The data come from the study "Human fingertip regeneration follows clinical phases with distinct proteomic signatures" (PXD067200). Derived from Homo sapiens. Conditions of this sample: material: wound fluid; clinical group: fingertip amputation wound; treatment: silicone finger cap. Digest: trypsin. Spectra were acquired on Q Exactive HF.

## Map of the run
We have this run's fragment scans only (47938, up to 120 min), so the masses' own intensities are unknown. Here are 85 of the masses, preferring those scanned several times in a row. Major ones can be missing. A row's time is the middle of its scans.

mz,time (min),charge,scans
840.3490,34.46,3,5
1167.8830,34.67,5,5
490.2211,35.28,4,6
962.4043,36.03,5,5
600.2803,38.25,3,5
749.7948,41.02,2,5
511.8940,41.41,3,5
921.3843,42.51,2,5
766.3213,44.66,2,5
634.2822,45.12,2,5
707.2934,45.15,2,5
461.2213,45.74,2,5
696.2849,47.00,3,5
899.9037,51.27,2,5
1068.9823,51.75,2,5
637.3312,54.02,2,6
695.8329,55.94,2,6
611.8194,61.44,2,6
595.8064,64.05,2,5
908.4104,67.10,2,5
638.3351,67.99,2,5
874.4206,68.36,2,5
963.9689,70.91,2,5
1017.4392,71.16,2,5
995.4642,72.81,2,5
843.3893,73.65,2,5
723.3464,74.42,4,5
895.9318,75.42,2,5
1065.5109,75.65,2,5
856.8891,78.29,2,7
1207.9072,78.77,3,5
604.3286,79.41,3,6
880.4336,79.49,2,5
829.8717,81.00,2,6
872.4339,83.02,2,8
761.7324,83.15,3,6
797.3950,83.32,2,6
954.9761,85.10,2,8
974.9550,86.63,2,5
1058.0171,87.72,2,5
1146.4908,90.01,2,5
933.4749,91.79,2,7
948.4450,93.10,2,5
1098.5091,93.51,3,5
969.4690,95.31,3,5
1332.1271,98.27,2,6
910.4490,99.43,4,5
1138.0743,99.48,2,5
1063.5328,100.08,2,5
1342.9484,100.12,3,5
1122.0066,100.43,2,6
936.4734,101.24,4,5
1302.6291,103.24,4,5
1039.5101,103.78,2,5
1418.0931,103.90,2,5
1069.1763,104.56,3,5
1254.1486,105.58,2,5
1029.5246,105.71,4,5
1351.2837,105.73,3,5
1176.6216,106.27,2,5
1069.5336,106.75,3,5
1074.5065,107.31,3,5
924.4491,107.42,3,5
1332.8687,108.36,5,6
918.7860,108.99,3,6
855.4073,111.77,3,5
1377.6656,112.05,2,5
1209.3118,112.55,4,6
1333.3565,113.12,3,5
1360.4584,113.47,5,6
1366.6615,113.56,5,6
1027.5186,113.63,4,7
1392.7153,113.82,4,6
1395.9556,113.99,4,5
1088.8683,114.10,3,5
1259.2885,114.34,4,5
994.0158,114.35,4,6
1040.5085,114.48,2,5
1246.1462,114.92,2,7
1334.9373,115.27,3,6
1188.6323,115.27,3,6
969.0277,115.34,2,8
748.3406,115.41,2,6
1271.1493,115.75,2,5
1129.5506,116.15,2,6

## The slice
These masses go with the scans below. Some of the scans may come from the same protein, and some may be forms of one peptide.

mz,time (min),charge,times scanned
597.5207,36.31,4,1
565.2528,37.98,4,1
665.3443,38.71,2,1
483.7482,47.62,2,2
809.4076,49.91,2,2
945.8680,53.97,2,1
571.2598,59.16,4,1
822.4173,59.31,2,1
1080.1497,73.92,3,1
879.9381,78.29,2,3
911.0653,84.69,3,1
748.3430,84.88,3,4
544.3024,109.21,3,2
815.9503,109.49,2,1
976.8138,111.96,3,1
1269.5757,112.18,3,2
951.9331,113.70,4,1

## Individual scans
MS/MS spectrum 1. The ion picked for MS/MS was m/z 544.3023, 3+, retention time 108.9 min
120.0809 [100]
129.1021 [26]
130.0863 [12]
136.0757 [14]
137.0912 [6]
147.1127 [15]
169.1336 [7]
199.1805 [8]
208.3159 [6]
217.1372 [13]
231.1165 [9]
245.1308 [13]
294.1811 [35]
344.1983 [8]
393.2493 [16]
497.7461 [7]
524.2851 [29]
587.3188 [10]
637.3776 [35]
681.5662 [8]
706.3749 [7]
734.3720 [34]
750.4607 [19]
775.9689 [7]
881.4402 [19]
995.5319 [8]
Proposed peptide: KIDFTEFLLMVFK
Confidence in the match: near certain, 99%
Source protein: Filaggrin (FLG, P20930)
Matched peaks: 120.0809 is imm F; 129.1021 is y1-H2O; 130.0863 is y1-NH3; 147.1127 is y1; 217.1372 is internal LM-CO; 231.1165 is internal MV; 245.1308 is internal LM; 294.1811 is y2; 344.1983 is internal LMV; 393.2493 is y3; 524.2851 is y4; 587.3188 is b5-H2O; 637.3776 is y5; 706.3749 is a6; 734.3720 is b6; 750.4607 is y6; 881.4402 is b7

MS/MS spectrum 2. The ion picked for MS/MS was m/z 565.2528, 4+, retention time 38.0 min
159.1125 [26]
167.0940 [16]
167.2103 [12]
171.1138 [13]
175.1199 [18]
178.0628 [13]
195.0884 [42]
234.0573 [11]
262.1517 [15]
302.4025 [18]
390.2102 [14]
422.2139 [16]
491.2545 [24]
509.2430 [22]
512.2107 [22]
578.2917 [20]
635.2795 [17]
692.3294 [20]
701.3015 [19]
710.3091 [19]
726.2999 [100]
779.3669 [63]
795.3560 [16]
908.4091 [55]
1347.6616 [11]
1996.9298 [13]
Proposed peptide: GHGGLSC[+57.0215]GLETSGHESNSTQSR
Confidence in the match: near certain, 99%
Source protein: Filaggrin-2 (FLG2, Q5D862)
Matched peaks: 167.0940 is a2; 171.1138 is internal GL; 175.1199 is y1; 195.0884 is b2; 262.1517 is y2; 390.2102 is y3; 422.2139 is b5; 491.2545 is y4; 509.2430 is b6; 578.2917 is y5; 692.3294 is y6; 701.3015 is y13-H2O^2; 710.3091 is y13^2; 726.2999 is b8; 779.3669 is y7; 795.3560 is y15^2; 908.4091 is y8

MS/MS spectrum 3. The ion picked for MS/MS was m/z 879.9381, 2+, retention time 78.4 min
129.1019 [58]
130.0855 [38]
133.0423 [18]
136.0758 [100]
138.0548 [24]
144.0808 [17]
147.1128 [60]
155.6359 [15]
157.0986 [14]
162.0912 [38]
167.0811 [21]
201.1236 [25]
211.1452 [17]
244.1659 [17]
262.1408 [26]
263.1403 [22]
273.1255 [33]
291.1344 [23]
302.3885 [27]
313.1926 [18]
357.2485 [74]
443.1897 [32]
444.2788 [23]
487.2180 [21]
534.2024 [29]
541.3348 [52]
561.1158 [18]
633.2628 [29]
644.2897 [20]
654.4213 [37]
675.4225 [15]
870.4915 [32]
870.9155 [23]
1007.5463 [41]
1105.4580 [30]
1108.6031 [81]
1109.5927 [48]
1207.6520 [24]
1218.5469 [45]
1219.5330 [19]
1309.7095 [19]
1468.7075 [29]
Proposed peptide: [+42.0106]-FTC[+57.0215]TVTHTDLPSPLK
Confidence in the match: likely, 80%
Source protein: Immunoglobulin heavy constant mu (IGHM, P01871) (or a close relative), if the peptide is right
Matched peaks: 129.1019 is y1-H2O; 130.0855 is y1-NH3; 133.0423 is imm C(cam); 147.1128 is y1; 162.0912 is a1; 201.1236 is internal TV; 211.1452 is internal LP; 263.1403 is a2; 273.1255 is b2-H2O; 291.1344 is b2; 357.2485 is y3; 444.2788 is y4; 534.2024 is b4-H2O; 541.3348 is y5; 633.2628 is b5-H2O; 654.4213 is y6; 870.4915 is y8; 1007.5463 is y9; 1105.4580 is b9; 1108.6031 is y10; 1207.6520 is y11; 1218.5469 is b10

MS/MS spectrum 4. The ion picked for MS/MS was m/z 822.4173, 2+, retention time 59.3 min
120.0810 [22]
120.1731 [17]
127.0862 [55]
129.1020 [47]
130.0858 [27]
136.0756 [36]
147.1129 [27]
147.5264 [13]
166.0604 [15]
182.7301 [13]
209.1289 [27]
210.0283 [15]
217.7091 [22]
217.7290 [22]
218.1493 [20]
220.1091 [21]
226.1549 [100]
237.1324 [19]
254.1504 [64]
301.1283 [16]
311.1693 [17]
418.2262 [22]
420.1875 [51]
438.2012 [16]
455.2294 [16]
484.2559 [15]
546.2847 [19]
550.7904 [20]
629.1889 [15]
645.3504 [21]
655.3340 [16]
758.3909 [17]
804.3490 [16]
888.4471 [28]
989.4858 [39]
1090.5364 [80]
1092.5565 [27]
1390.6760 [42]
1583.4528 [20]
Proposed peptide: [+26.0157]-QVGSGVTTDQVQAEAK
Confidence in the match: very likely, 90%
Source protein: Immunoglobulin heavy constant mu (IGHM, P01871) (or a close relative)
Matched peaks: 127.0862 is a1; 129.1020 is y1-H2O; 130.0858 is y1-NH3; 147.1129 is y1; 218.1493 is y2; 226.1549 is a2; 254.1504 is b2; 311.1693 is b3; 418.2262 is y4; 438.2012 is b5-NH3; 455.2294 is b5; 546.2847 is y5; 645.3504 is y6; 655.3340 is b7; 888.4471 is y8; 989.4858 is y9; 1090.5364 is y10; 1390.6760 is y14

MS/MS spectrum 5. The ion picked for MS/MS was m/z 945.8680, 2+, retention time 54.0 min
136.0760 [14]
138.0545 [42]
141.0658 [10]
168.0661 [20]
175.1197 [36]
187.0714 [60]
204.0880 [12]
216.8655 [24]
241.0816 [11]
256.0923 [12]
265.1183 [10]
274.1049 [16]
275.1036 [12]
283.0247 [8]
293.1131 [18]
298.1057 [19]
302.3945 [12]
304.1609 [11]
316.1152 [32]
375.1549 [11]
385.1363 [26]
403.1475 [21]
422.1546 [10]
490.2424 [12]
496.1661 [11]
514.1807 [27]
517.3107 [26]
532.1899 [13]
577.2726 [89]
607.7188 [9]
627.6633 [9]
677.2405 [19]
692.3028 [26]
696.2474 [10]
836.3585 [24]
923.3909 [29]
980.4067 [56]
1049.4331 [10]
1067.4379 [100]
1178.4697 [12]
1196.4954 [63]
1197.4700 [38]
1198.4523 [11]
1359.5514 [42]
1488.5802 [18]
Proposed peptide: ESGEEYESGSGSN[+0.9840]SWER
Confidence in the match: near certain, 99%
Source protein: Filaggrin-2 (FLG2, Q5D862)
Matched peaks: 136.0760 is imm Y; 175.1197 is y1; 187.0714 is internal GE; 256.0923 is b3-H2O; 265.1183 is internal EY-CO; 274.1049 is b3; 275.1036 is internal EY-H2O; 293.1131 is internal EY; 298.1057 is internal GEE-H2O; 304.1609 is y2; 316.1152 is internal GEE; 375.1549 is a4; 385.1363 is b4-H2O; 403.1475 is b4; 422.1546 is internal EEY; 490.2424 is y3; 514.1807 is b5-H2O; 532.1899 is b5; 577.2726 is y4; 677.2405 is b6-H2O; 692.3028 is y5; 836.3585 is y7; 923.3909 is y8; 980.4067 is y9; 1049.4331 is y10-H2O; 1067.4379 is y10; 1178.4697 is y11-H2O; 1196.4954 is y11; 1359.5514 is y12; 1488.5802 is y13

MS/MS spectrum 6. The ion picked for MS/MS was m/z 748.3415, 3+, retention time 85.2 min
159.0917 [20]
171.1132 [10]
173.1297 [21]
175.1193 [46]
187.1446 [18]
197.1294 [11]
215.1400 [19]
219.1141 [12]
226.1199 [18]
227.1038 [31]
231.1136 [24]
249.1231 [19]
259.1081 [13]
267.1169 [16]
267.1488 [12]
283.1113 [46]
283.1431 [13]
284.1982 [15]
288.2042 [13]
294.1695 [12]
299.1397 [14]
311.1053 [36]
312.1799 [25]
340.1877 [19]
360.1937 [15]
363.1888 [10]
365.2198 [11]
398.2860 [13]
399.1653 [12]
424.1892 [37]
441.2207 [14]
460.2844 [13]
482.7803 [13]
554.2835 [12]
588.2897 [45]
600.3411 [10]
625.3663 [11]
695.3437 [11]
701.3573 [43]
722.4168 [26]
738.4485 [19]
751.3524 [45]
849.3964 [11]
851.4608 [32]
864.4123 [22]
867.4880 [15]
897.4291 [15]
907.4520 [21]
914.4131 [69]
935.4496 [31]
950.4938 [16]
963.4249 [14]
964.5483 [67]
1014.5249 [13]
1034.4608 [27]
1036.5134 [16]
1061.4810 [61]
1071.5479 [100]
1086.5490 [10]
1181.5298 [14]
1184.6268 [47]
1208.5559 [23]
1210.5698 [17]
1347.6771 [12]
Proposed peptide: KFSEWGNNAFFYYFEHR at M+1
Confidence in the match: near certain, 99%
Source protein: Cholinesterase (BCHE, P06276)
Matched peaks: 159.0917 is imm W; 175.1193 is y1; 294.1695 is y2-H2O; 312.1799 is y2; 424.1892 is y3-NH3; 441.2207 is y3; 588.2897 is y4; 751.3524 is y5; 849.3964 is b7; 914.4131 is y6; 963.4249 is b8; 1034.4608 is b9; 1061.4810 is y7; 1181.5298 is b10; 1208.5559 is y8

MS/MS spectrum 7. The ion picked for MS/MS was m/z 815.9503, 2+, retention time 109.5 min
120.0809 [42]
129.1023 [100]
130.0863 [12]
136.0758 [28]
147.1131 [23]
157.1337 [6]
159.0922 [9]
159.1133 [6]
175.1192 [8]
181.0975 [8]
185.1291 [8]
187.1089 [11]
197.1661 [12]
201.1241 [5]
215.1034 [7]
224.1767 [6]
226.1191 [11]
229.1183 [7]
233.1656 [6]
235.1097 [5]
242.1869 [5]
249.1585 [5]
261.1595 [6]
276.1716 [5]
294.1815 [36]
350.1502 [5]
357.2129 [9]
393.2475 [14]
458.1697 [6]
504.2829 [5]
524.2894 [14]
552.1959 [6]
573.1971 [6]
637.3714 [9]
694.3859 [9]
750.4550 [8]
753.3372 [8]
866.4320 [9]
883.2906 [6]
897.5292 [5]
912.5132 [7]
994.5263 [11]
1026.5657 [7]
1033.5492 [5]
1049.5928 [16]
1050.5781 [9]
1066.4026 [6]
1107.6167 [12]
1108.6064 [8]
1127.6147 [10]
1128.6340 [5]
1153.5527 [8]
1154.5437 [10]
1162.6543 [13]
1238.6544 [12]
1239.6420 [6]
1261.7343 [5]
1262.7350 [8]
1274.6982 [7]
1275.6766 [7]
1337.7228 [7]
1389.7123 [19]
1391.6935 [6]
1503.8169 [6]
The same neutral mass as scan 1, at another charge. Recurring here: that scan's y1, y2, y3, y4, y5 and y6.
Proposed peptide: KIDFTEFLLMVFK
Confidence in the match: near certain, 99%
Source protein: Filaggrin (FLG, P20930)
Matched peaks: 120.0809 is imm F; 129.1023 is y1-H2O; 130.0863 is y1-NH3; 147.1131 is y1; 224.1767 is b2-H2O; 242.1869 is b2; 276.1716 is y2-H2O; 294.1815 is y2; 357.2129 is b3; 393.2475 is y3; 504.2829 is b4; 524.2894 is y4; 637.3714 is y5; 750.4550 is y6; 897.5292 is y7; 994.5263 is b8; 1026.5657 is y8; 1107.6167 is b9; 1127.6147 is y9; 1238.6544 is b10; 1274.6982 is y10; 1337.7228 is b11; 1389.7123 is y11

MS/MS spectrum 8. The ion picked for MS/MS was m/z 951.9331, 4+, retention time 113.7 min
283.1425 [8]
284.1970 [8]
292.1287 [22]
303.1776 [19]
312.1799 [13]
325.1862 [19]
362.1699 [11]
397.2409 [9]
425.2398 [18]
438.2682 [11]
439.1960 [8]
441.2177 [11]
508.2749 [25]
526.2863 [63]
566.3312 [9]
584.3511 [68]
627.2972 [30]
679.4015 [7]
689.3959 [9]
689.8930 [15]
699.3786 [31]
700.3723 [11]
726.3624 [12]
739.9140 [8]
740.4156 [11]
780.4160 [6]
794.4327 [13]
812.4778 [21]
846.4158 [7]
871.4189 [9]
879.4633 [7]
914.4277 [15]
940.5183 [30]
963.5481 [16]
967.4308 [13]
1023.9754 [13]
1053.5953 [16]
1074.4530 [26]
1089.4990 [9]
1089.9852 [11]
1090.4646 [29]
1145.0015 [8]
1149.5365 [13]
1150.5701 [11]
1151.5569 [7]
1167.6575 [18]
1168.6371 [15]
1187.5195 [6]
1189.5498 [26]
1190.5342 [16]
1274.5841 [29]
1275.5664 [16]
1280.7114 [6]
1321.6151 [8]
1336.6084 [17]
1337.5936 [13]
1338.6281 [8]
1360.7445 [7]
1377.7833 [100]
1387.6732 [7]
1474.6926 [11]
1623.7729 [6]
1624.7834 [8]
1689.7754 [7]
Proposed peptide: VKDM[+15.9949]ENLEDVFYQMIDESQSLSLC[+57.0215]GMVWEHR
Confidence in the match: near certain, 99%
Source protein: Complement factor B (CFB, P00751)
Matched peaks: 312.1799 is y2; 325.1862 is b3-H2O; 362.1699 is internal DVF; 439.1960 is internal FYQ; 441.2177 is y3; 627.2972 is y4; 726.3624 is y5; 846.4158 is b7; 914.4277 is y7; 967.4308 is y16^2; 1023.9754 is y17^2; 1074.4530 is y8; 1089.4990 is y18^2; 1090.4646 is b9; 1145.0015 is y19-NH3^2; 1189.5498 is b10; 1274.5841 is y10; 1336.6084 is b11; 1387.6732 is y11; 1474.6926 is y12; 1689.7754 is y14

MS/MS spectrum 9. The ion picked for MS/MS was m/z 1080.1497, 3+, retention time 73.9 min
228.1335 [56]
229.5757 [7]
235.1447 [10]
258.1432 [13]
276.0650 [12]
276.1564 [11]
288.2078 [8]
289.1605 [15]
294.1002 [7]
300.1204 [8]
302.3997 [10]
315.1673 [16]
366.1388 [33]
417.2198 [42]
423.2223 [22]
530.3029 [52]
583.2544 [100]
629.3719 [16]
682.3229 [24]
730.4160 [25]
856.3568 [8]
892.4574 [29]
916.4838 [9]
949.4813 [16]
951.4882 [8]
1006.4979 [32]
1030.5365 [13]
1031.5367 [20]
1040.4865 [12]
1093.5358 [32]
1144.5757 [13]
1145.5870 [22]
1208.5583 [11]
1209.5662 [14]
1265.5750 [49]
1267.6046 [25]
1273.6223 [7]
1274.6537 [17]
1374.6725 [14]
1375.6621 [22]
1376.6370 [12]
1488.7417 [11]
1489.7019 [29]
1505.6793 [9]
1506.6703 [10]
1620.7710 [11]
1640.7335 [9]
Proposed peptide: unknown
Some peaks fit a peptide that may have been co-isolated: VQSTELC[+57.0215]AGHLAGGTDSC[+57.0215]QGDSGGPLVC[+57.0215]FEK, charge 3, m/z 1079.82; its peaks: 228.1335 is b2; 276.1564 is y2; 315.1673 is b3; 423.2223 is y3; 583.2544 is y4; 682.3229 is y5; 892.4574 is y7; 949.4813 is y8; 1006.4979 is y9; 1093.5358 is y10; 1208.5583 is y11; 1265.5750 is y12; 1267.6046 is b12

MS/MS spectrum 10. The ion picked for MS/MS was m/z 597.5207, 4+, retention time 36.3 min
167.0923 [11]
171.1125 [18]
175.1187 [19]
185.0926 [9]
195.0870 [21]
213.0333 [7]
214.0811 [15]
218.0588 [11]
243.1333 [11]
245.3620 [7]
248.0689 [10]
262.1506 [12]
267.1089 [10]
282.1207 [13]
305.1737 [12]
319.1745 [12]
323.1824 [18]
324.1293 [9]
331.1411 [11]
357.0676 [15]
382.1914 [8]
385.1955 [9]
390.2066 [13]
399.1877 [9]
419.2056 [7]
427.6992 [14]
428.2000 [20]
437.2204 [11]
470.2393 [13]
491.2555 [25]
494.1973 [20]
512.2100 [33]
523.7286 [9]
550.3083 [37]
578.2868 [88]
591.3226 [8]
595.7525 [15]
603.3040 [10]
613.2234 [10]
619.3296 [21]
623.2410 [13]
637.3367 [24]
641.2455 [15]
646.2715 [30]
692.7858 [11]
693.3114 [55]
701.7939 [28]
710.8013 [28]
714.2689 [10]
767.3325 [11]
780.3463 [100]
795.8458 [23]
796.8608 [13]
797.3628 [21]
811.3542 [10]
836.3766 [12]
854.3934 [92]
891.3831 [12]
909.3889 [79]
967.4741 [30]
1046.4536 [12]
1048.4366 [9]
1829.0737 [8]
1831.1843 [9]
Relative to scan 2, the neutral mass is about 129.07 Da heavier. The peaks in common include that scan's y1, y2, y3, y4 and y5.
Proposed peptide: KGHGGLSC[+57.0215]GLETSGHESN[+0.9840]STQSR
Confidence in the match: near certain, 99%
Source protein: Filaggrin-2 (FLG2, Q5D862)
Matched peaks: 167.0923 is internal GH-CO; 171.1125 is internal GL; 175.1187 is y1; 195.0870 is internal GH; 218.0588 is internal C[+57.0215]G; 243.1333 is internal LE; 248.0689 is internal SC[+57.0215]; 262.1506 is y2; 267.1089 is internal HE; 282.1207 is internal SGH; 305.1737 is b3-H2O; 319.1745 is b7^2; 323.1824 is b3; 324.1293 is internal GHE; 331.1411 is internal C[+57.0215]GL; 390.2066 is y3; 399.1877 is b8^2; 427.6992 is b9^2; 437.2204 is b5; 491.2555 is y4; 523.7286 is y9^2; 550.3083 is b6; 578.2868 is y5; 595.7525 is y11^2; 619.3296 is b7-H2O; 637.3367 is b7; 646.2715 is y12^2; 693.3114 is y6; 701.7939 is y13-H2O^2; 710.8013 is y13^2; 767.3325 is y14^2; 780.3463 is y7; 795.8458 is y15^2; 797.3628 is b8; 836.3766 is b9-H2O; 854.3934 is b9; 891.3831 is y8-H2O; 909.3889 is y8; 967.4741 is b10; 1046.4536 is y9

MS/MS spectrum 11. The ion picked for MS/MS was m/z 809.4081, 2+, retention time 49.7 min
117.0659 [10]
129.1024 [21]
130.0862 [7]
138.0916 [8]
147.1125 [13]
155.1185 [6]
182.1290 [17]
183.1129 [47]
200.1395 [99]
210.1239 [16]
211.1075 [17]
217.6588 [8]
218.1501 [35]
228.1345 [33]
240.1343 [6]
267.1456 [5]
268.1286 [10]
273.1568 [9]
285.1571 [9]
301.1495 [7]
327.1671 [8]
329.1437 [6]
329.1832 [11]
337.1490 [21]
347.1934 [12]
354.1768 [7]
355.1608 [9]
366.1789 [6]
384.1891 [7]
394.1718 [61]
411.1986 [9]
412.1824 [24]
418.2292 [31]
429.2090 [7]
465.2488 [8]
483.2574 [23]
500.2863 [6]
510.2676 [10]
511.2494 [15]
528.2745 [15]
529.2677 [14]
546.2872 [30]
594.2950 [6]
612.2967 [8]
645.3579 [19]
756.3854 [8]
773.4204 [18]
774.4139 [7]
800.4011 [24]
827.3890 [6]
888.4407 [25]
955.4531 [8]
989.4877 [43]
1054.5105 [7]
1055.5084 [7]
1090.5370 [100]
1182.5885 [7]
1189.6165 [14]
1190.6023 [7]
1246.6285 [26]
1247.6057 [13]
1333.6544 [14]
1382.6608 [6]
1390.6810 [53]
Against scan 4, the neutral mass is about 26.02 Da lighter. Shared peaks include that scan's y2, y4, y5, y6, y8, y9, y10 and y14. Moved by the same mass: that scan's b2 to 228.1345, b3 to 285.1571, b5 to 429.2090.
Proposed peptide: QVGSGVTTDQVQAEAK
Confidence in the match: near certain, 99%
Source protein: Immunoglobulin heavy constant mu (IGHM, P01871) (or a close relative)
Matched peaks: 129.1024 is y1-H2O; 130.0862 is y1-NH3; 147.1125 is y1; 200.1395 is a2; 210.1239 is b2-H2O; 211.1075 is b2-NH3; 218.1501 is y2; 228.1345 is b2; 267.1456 is b3-H2O; 268.1286 is b3-NH3; 285.1571 is b3; 301.1495 is internal VGSG; 329.1437 is internal QAE; 329.1832 is y3-H2O; 347.1934 is y3; 354.1768 is b4-H2O; 355.1608 is b4-NH3; 411.1986 is b5-H2O; 412.1824 is b5-NH3; 418.2292 is y4; 429.2090 is b5; 500.2863 is a6; 510.2676 is b6-H2O; 511.2494 is b6-NH3; 528.2745 is b6; 529.2677 is y5-NH3; 546.2872 is y5; 612.2967 is b7-NH3; 645.3579 is y6; 756.3854 is y7-NH3; 773.4204 is y7; 800.4011 is precursor-H2O^2; 827.3890 is b9-H2O; 888.4407 is y8; 955.4531 is b10-H2O; 989.4877 is y9; 1054.5105 is b11-H2O; 1055.5084 is b11-NH3; 1090.5370 is y10; 1182.5885 is b12-H2O; 1189.6165 is y11; 1246.6285 is y12; 1333.6544 is y13; 1382.6608 is b14-H2O; 1390.6810 is y14

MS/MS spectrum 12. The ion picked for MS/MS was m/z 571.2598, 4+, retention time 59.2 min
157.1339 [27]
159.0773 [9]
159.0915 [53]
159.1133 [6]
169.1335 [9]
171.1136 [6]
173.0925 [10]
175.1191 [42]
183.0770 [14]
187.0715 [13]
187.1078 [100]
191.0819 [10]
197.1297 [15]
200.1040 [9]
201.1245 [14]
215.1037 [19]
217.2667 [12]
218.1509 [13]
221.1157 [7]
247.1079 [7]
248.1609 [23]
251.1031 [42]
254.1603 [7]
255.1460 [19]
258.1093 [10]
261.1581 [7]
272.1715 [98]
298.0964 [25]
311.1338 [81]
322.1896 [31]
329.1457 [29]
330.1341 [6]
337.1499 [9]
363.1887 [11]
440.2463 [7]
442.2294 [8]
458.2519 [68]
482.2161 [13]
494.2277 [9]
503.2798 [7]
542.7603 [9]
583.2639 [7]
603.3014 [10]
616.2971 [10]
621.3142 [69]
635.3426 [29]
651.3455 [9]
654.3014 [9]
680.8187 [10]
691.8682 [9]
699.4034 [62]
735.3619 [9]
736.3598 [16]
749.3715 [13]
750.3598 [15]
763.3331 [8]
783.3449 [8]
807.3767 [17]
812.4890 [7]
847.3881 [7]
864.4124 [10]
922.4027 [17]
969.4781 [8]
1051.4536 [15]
Proposed peptide: AIHC[+57.0215]PRPHDFEN[+0.9840]GEYWPR
Confidence in the match: toss-up, 40%
Source protein: Complement factor B (CFB, P00751), if the peptide is right
Matched peaks: 157.1339 is a2; 159.0773 is internal GE-CO; 159.0915 is imm W; 175.1191 is y1; 187.0715 is internal GE; 221.1157 is y3-NH3^2; 254.1603 is y2-H2O; 255.1460 is y2-NH3; 272.1715 is y2; 298.0964 is internal HC[+57.0215]; 322.1896 is b3; 458.2519 is y3; 482.2161 is b4; 542.7603 is b9^2; 603.3014 is y4-H2O; 616.2971 is b10^2; 621.3142 is y4; 680.8187 is b11^2; 735.3619 is b6; 750.3598 is y5; 807.3767 is y6; 922.4027 is y7; 969.4781 is b8; 1051.4536 is y8

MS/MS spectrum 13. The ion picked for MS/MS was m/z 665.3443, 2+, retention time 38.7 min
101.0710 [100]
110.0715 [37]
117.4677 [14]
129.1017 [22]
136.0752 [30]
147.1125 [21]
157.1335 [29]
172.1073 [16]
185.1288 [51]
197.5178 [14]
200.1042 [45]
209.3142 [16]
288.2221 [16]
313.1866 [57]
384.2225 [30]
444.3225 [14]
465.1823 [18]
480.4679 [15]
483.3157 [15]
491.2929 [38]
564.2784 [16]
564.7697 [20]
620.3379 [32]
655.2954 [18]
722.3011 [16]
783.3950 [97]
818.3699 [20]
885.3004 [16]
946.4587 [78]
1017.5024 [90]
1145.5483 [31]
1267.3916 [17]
Proposed peptide: LAQAYYESTRK
Confidence in the match: near certain, 99%
Source protein: Filaggrin (FLG, P20930)
Matched peaks: 101.0710 is imm Q; 129.1017 is y1-H2O; 136.0752 is imm Y; 147.1125 is y1; 157.1335 is a2; 172.1073 is internal AQ-CO; 185.1288 is b2; 200.1042 is internal AQ; 313.1866 is b3; 384.2225 is b4; 491.2929 is y4; 564.2784 is y9-H2O^2; 564.7697 is y9-NH3^2; 620.3379 is y5; 783.3950 is y6; 946.4587 is y7; 1017.5024 is y8; 1145.5483 is y9

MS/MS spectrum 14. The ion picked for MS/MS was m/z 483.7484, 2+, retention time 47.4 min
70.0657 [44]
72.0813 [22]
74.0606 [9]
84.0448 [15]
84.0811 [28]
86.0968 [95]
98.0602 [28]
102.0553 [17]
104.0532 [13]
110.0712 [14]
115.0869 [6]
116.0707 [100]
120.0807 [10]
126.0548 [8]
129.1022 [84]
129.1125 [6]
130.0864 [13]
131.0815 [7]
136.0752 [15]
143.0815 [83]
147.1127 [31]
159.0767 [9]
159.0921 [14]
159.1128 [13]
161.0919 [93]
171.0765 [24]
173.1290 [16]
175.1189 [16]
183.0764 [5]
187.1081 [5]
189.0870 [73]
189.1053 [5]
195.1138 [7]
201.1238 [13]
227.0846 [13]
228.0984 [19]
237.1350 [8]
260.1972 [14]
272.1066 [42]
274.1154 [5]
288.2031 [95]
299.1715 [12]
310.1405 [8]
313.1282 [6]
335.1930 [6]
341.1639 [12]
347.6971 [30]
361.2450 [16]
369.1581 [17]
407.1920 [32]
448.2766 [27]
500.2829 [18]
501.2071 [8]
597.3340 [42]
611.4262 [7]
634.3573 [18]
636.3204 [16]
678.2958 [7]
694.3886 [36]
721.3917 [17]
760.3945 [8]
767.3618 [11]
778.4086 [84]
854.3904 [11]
Proposed peptide: STGSWSTLK
Confidence in the match: near certain, 99%
Source protein: Complement factor B (CFB, P00751)
Matched peaks: 74.0606 is imm T; 84.0811 is imm K-NH3; 86.0968 is imm L/I; 129.1022 is y1-H2O; 130.0864 is y1-NH3; 147.1127 is y1; 159.0921 is imm W; 161.0919 is a2; 171.0765 is b2-H2O; 189.0870 is b2; 228.0984 is b3-H2O; 260.1972 is y2; 361.2450 is y3; 448.2766 is y4; 501.2071 is b5-H2O; 634.3573 is y5; 721.3917 is y6; 760.3945 is y7-H2O; 778.4086 is y7

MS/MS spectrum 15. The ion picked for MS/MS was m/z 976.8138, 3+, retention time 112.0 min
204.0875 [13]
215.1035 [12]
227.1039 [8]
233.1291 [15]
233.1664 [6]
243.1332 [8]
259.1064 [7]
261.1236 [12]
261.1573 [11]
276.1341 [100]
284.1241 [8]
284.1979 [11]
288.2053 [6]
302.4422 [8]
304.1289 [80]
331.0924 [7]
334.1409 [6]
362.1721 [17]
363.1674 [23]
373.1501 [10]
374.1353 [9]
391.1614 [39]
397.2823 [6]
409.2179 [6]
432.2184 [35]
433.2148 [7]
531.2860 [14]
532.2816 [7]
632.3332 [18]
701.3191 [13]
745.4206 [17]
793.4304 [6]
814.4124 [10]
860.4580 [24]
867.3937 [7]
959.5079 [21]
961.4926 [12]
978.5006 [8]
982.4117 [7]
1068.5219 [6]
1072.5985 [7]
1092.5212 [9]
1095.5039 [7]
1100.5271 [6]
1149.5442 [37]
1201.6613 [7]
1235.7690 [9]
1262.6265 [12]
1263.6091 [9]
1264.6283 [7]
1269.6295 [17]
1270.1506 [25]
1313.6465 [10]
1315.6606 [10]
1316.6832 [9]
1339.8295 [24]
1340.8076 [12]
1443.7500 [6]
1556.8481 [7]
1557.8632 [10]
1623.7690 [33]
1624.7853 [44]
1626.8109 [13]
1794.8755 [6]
Proposed peptide: [+26.0157]-NYSPYYNTIDDLKDQIVDLTVGNNK
Confidence in the match: very likely, 85%
Source protein: Keratin, type I cytoskeletal 9 (KRT9, P35527) (or a close relative)
Matched peaks: 215.1035 is internal VD; 233.1291 is internal PY-CO; 261.1236 is internal PY; 261.1573 is y2; 276.1341 is a2; 304.1289 is b2; 363.1674 is a3; 373.1501 is b3-H2O; 374.1353 is b3-NH3; 391.1614 is b3; 432.2184 is y4; 531.2860 is y5; 632.3332 is y6; 745.4206 is y7; 860.4580 is y8; 959.5079 is y9; 1072.5985 is y10; 1092.5212 is b18^2; 1269.6295 is y22^2; 1315.6606 is y12; 1556.8481 is y14; 1557.8632 is y14 isotope

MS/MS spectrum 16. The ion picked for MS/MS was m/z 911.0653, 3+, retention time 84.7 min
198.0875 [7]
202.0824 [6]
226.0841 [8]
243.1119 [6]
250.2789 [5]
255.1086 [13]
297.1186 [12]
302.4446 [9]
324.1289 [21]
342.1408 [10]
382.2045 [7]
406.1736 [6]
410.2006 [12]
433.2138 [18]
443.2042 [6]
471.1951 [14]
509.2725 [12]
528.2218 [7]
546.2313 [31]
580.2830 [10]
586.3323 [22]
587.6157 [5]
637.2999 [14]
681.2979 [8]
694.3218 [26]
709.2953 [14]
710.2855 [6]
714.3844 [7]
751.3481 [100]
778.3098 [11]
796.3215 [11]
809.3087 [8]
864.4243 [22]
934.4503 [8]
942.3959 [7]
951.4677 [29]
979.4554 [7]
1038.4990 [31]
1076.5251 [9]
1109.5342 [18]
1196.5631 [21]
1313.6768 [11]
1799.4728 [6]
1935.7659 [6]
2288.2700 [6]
Proposed peptide: [+26.0157]-GGGGSFGYSYGGGSGGGFSASSLGGGFGGGSR
Confidence in the match: very likely, 90%
Source protein: Keratin, type I cytoskeletal 9 (KRT9, P35527) (or a close relative)
Matched peaks: 198.0875 is b3; 202.0824 is internal GGS; 255.1086 is b4; 324.1289 is b5-H2O; 342.1408 is b5; 433.2138 is y5; 471.1951 is b6-H2O; 528.2218 is b7-H2O; 546.2313 is b7; 580.2830 is y6; 637.2999 is y7; 681.2979 is a8; 694.3218 is y8; 709.2953 is b8; 751.3481 is y9; 778.3098 is b9-H2O; 796.3215 is b9; 864.4243 is y10; 951.4677 is y11; 1038.4990 is y12; 1109.5342 is y13; 1196.5631 is y14

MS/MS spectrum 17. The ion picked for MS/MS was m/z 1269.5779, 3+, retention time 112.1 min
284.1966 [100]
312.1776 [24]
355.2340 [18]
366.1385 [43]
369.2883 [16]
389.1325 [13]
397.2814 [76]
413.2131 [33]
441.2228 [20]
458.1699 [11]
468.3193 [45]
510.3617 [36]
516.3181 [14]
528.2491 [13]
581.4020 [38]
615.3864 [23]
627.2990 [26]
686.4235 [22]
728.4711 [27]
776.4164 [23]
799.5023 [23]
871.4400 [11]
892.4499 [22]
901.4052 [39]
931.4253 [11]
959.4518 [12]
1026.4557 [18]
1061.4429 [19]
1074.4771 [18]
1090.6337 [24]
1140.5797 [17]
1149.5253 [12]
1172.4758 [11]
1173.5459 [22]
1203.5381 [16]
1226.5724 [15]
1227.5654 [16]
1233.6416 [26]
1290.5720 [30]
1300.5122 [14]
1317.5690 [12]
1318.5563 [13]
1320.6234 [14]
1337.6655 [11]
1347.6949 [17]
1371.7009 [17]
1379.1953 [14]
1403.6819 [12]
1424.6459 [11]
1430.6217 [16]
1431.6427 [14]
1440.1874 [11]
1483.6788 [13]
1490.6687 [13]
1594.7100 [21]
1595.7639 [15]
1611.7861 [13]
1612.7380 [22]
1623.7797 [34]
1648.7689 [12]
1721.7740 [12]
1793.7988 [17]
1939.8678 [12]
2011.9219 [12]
Proposed peptide: VKDMENLEDVFYQMIDESQSLSLC[+57.0215]GM[+15.9949]VWEHR at M+2
Confidence in the match: very likely, 85%
Source protein: Complement factor B (CFB, P00751)
Matched peaks: 312.1776 is y2; 441.2228 is y3; 627.2990 is y4; 959.4518 is b8; 1026.4557 is y8-CH4SO; 1074.4771 is b9; 1173.5459 is b10; 1203.5381 is y9; 1226.5724 is y10-CH4SO; 1227.5654 is y10-CH4SO isotope; 1290.5720 is y10; 1320.6234 is b11; 1483.6788 is b12; 1594.7100 is b13-NH3

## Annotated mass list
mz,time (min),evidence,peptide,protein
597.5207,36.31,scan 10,KGHGGLSC[+57.0215]GLETSGHESN[+0.9840]STQSR,FLG2
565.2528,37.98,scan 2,GHGGLSC[+57.0215]GLETSGHESNSTQSR,FLG2
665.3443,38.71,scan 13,LAQAYYESTRK,FLG
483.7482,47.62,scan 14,STGSWSTLK,CFB
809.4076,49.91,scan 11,QVGSGVTTDQVQAEAK,IGHM (or a close relative)
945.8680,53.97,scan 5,ESGEEYESGSGSN[+0.9840]SWER,FLG2
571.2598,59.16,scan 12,AIHC[+57.0215]PRPHDFEN[+0.9840]GEYWPR (only a guess),"CFB, if the peptide is right"
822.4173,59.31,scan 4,[+26.0157]-QVGSGVTTDQVQAEAK,IGHM (or a close relative)
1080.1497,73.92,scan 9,unlabelled,-
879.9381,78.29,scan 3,[+42.0106]-FTC[+57.0215]TVTHTDLPSPLK (uncertain),"IGHM (or a close relative), if the peptide is right"
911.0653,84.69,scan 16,[+26.0157]-GGGGSFGYSYGGGSGGGFSASSLGGGFGGGSR,KRT9 (or a close relative)
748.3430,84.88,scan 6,KFSEWGNNAFFYYFEHR at M+1,BCHE
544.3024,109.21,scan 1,KIDFTEFLLMVFK,FLG
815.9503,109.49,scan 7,KIDFTEFLLMVFK,FLG
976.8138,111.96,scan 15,[+26.0157]-NYSPYYNTIDDLKDQIVDLTVGNNK,KRT9 (or a close relative)
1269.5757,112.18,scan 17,VKDMENLEDVFYQMIDESQSLSLC[+57.0215]GM[+15.9949]VWEHR at M+2,CFB
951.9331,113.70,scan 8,VKDM[+15.9949]ENLEDVFYQMIDESQSLSLC[+57.0215]GMVWEHR,CFB

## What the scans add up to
- Scans 1, 7 and 13: 2 peptides of Filaggrin (FLG, P20930). These scans cover residues 68-91 of its 4061 residues.
- Scans 2, 5 and 10: 3 peptides of Filaggrin-2 (FLG2, Q5D862). These scans cover residues 218-257 of its 2391 residues.
- Scans 8, 14 and 17: 2 peptides of Complement factor B (CFB, P00751). These scans cover residues 78-86 and 455-485 of its 764 residues. Scan 12 may belong here too.
- Scans 15 and 16: 2 peptides of Keratin, type I cytoskeletal 9 (KRT9, P35527). These scans cover residues 64-95 and 200-224 of its 623 residues.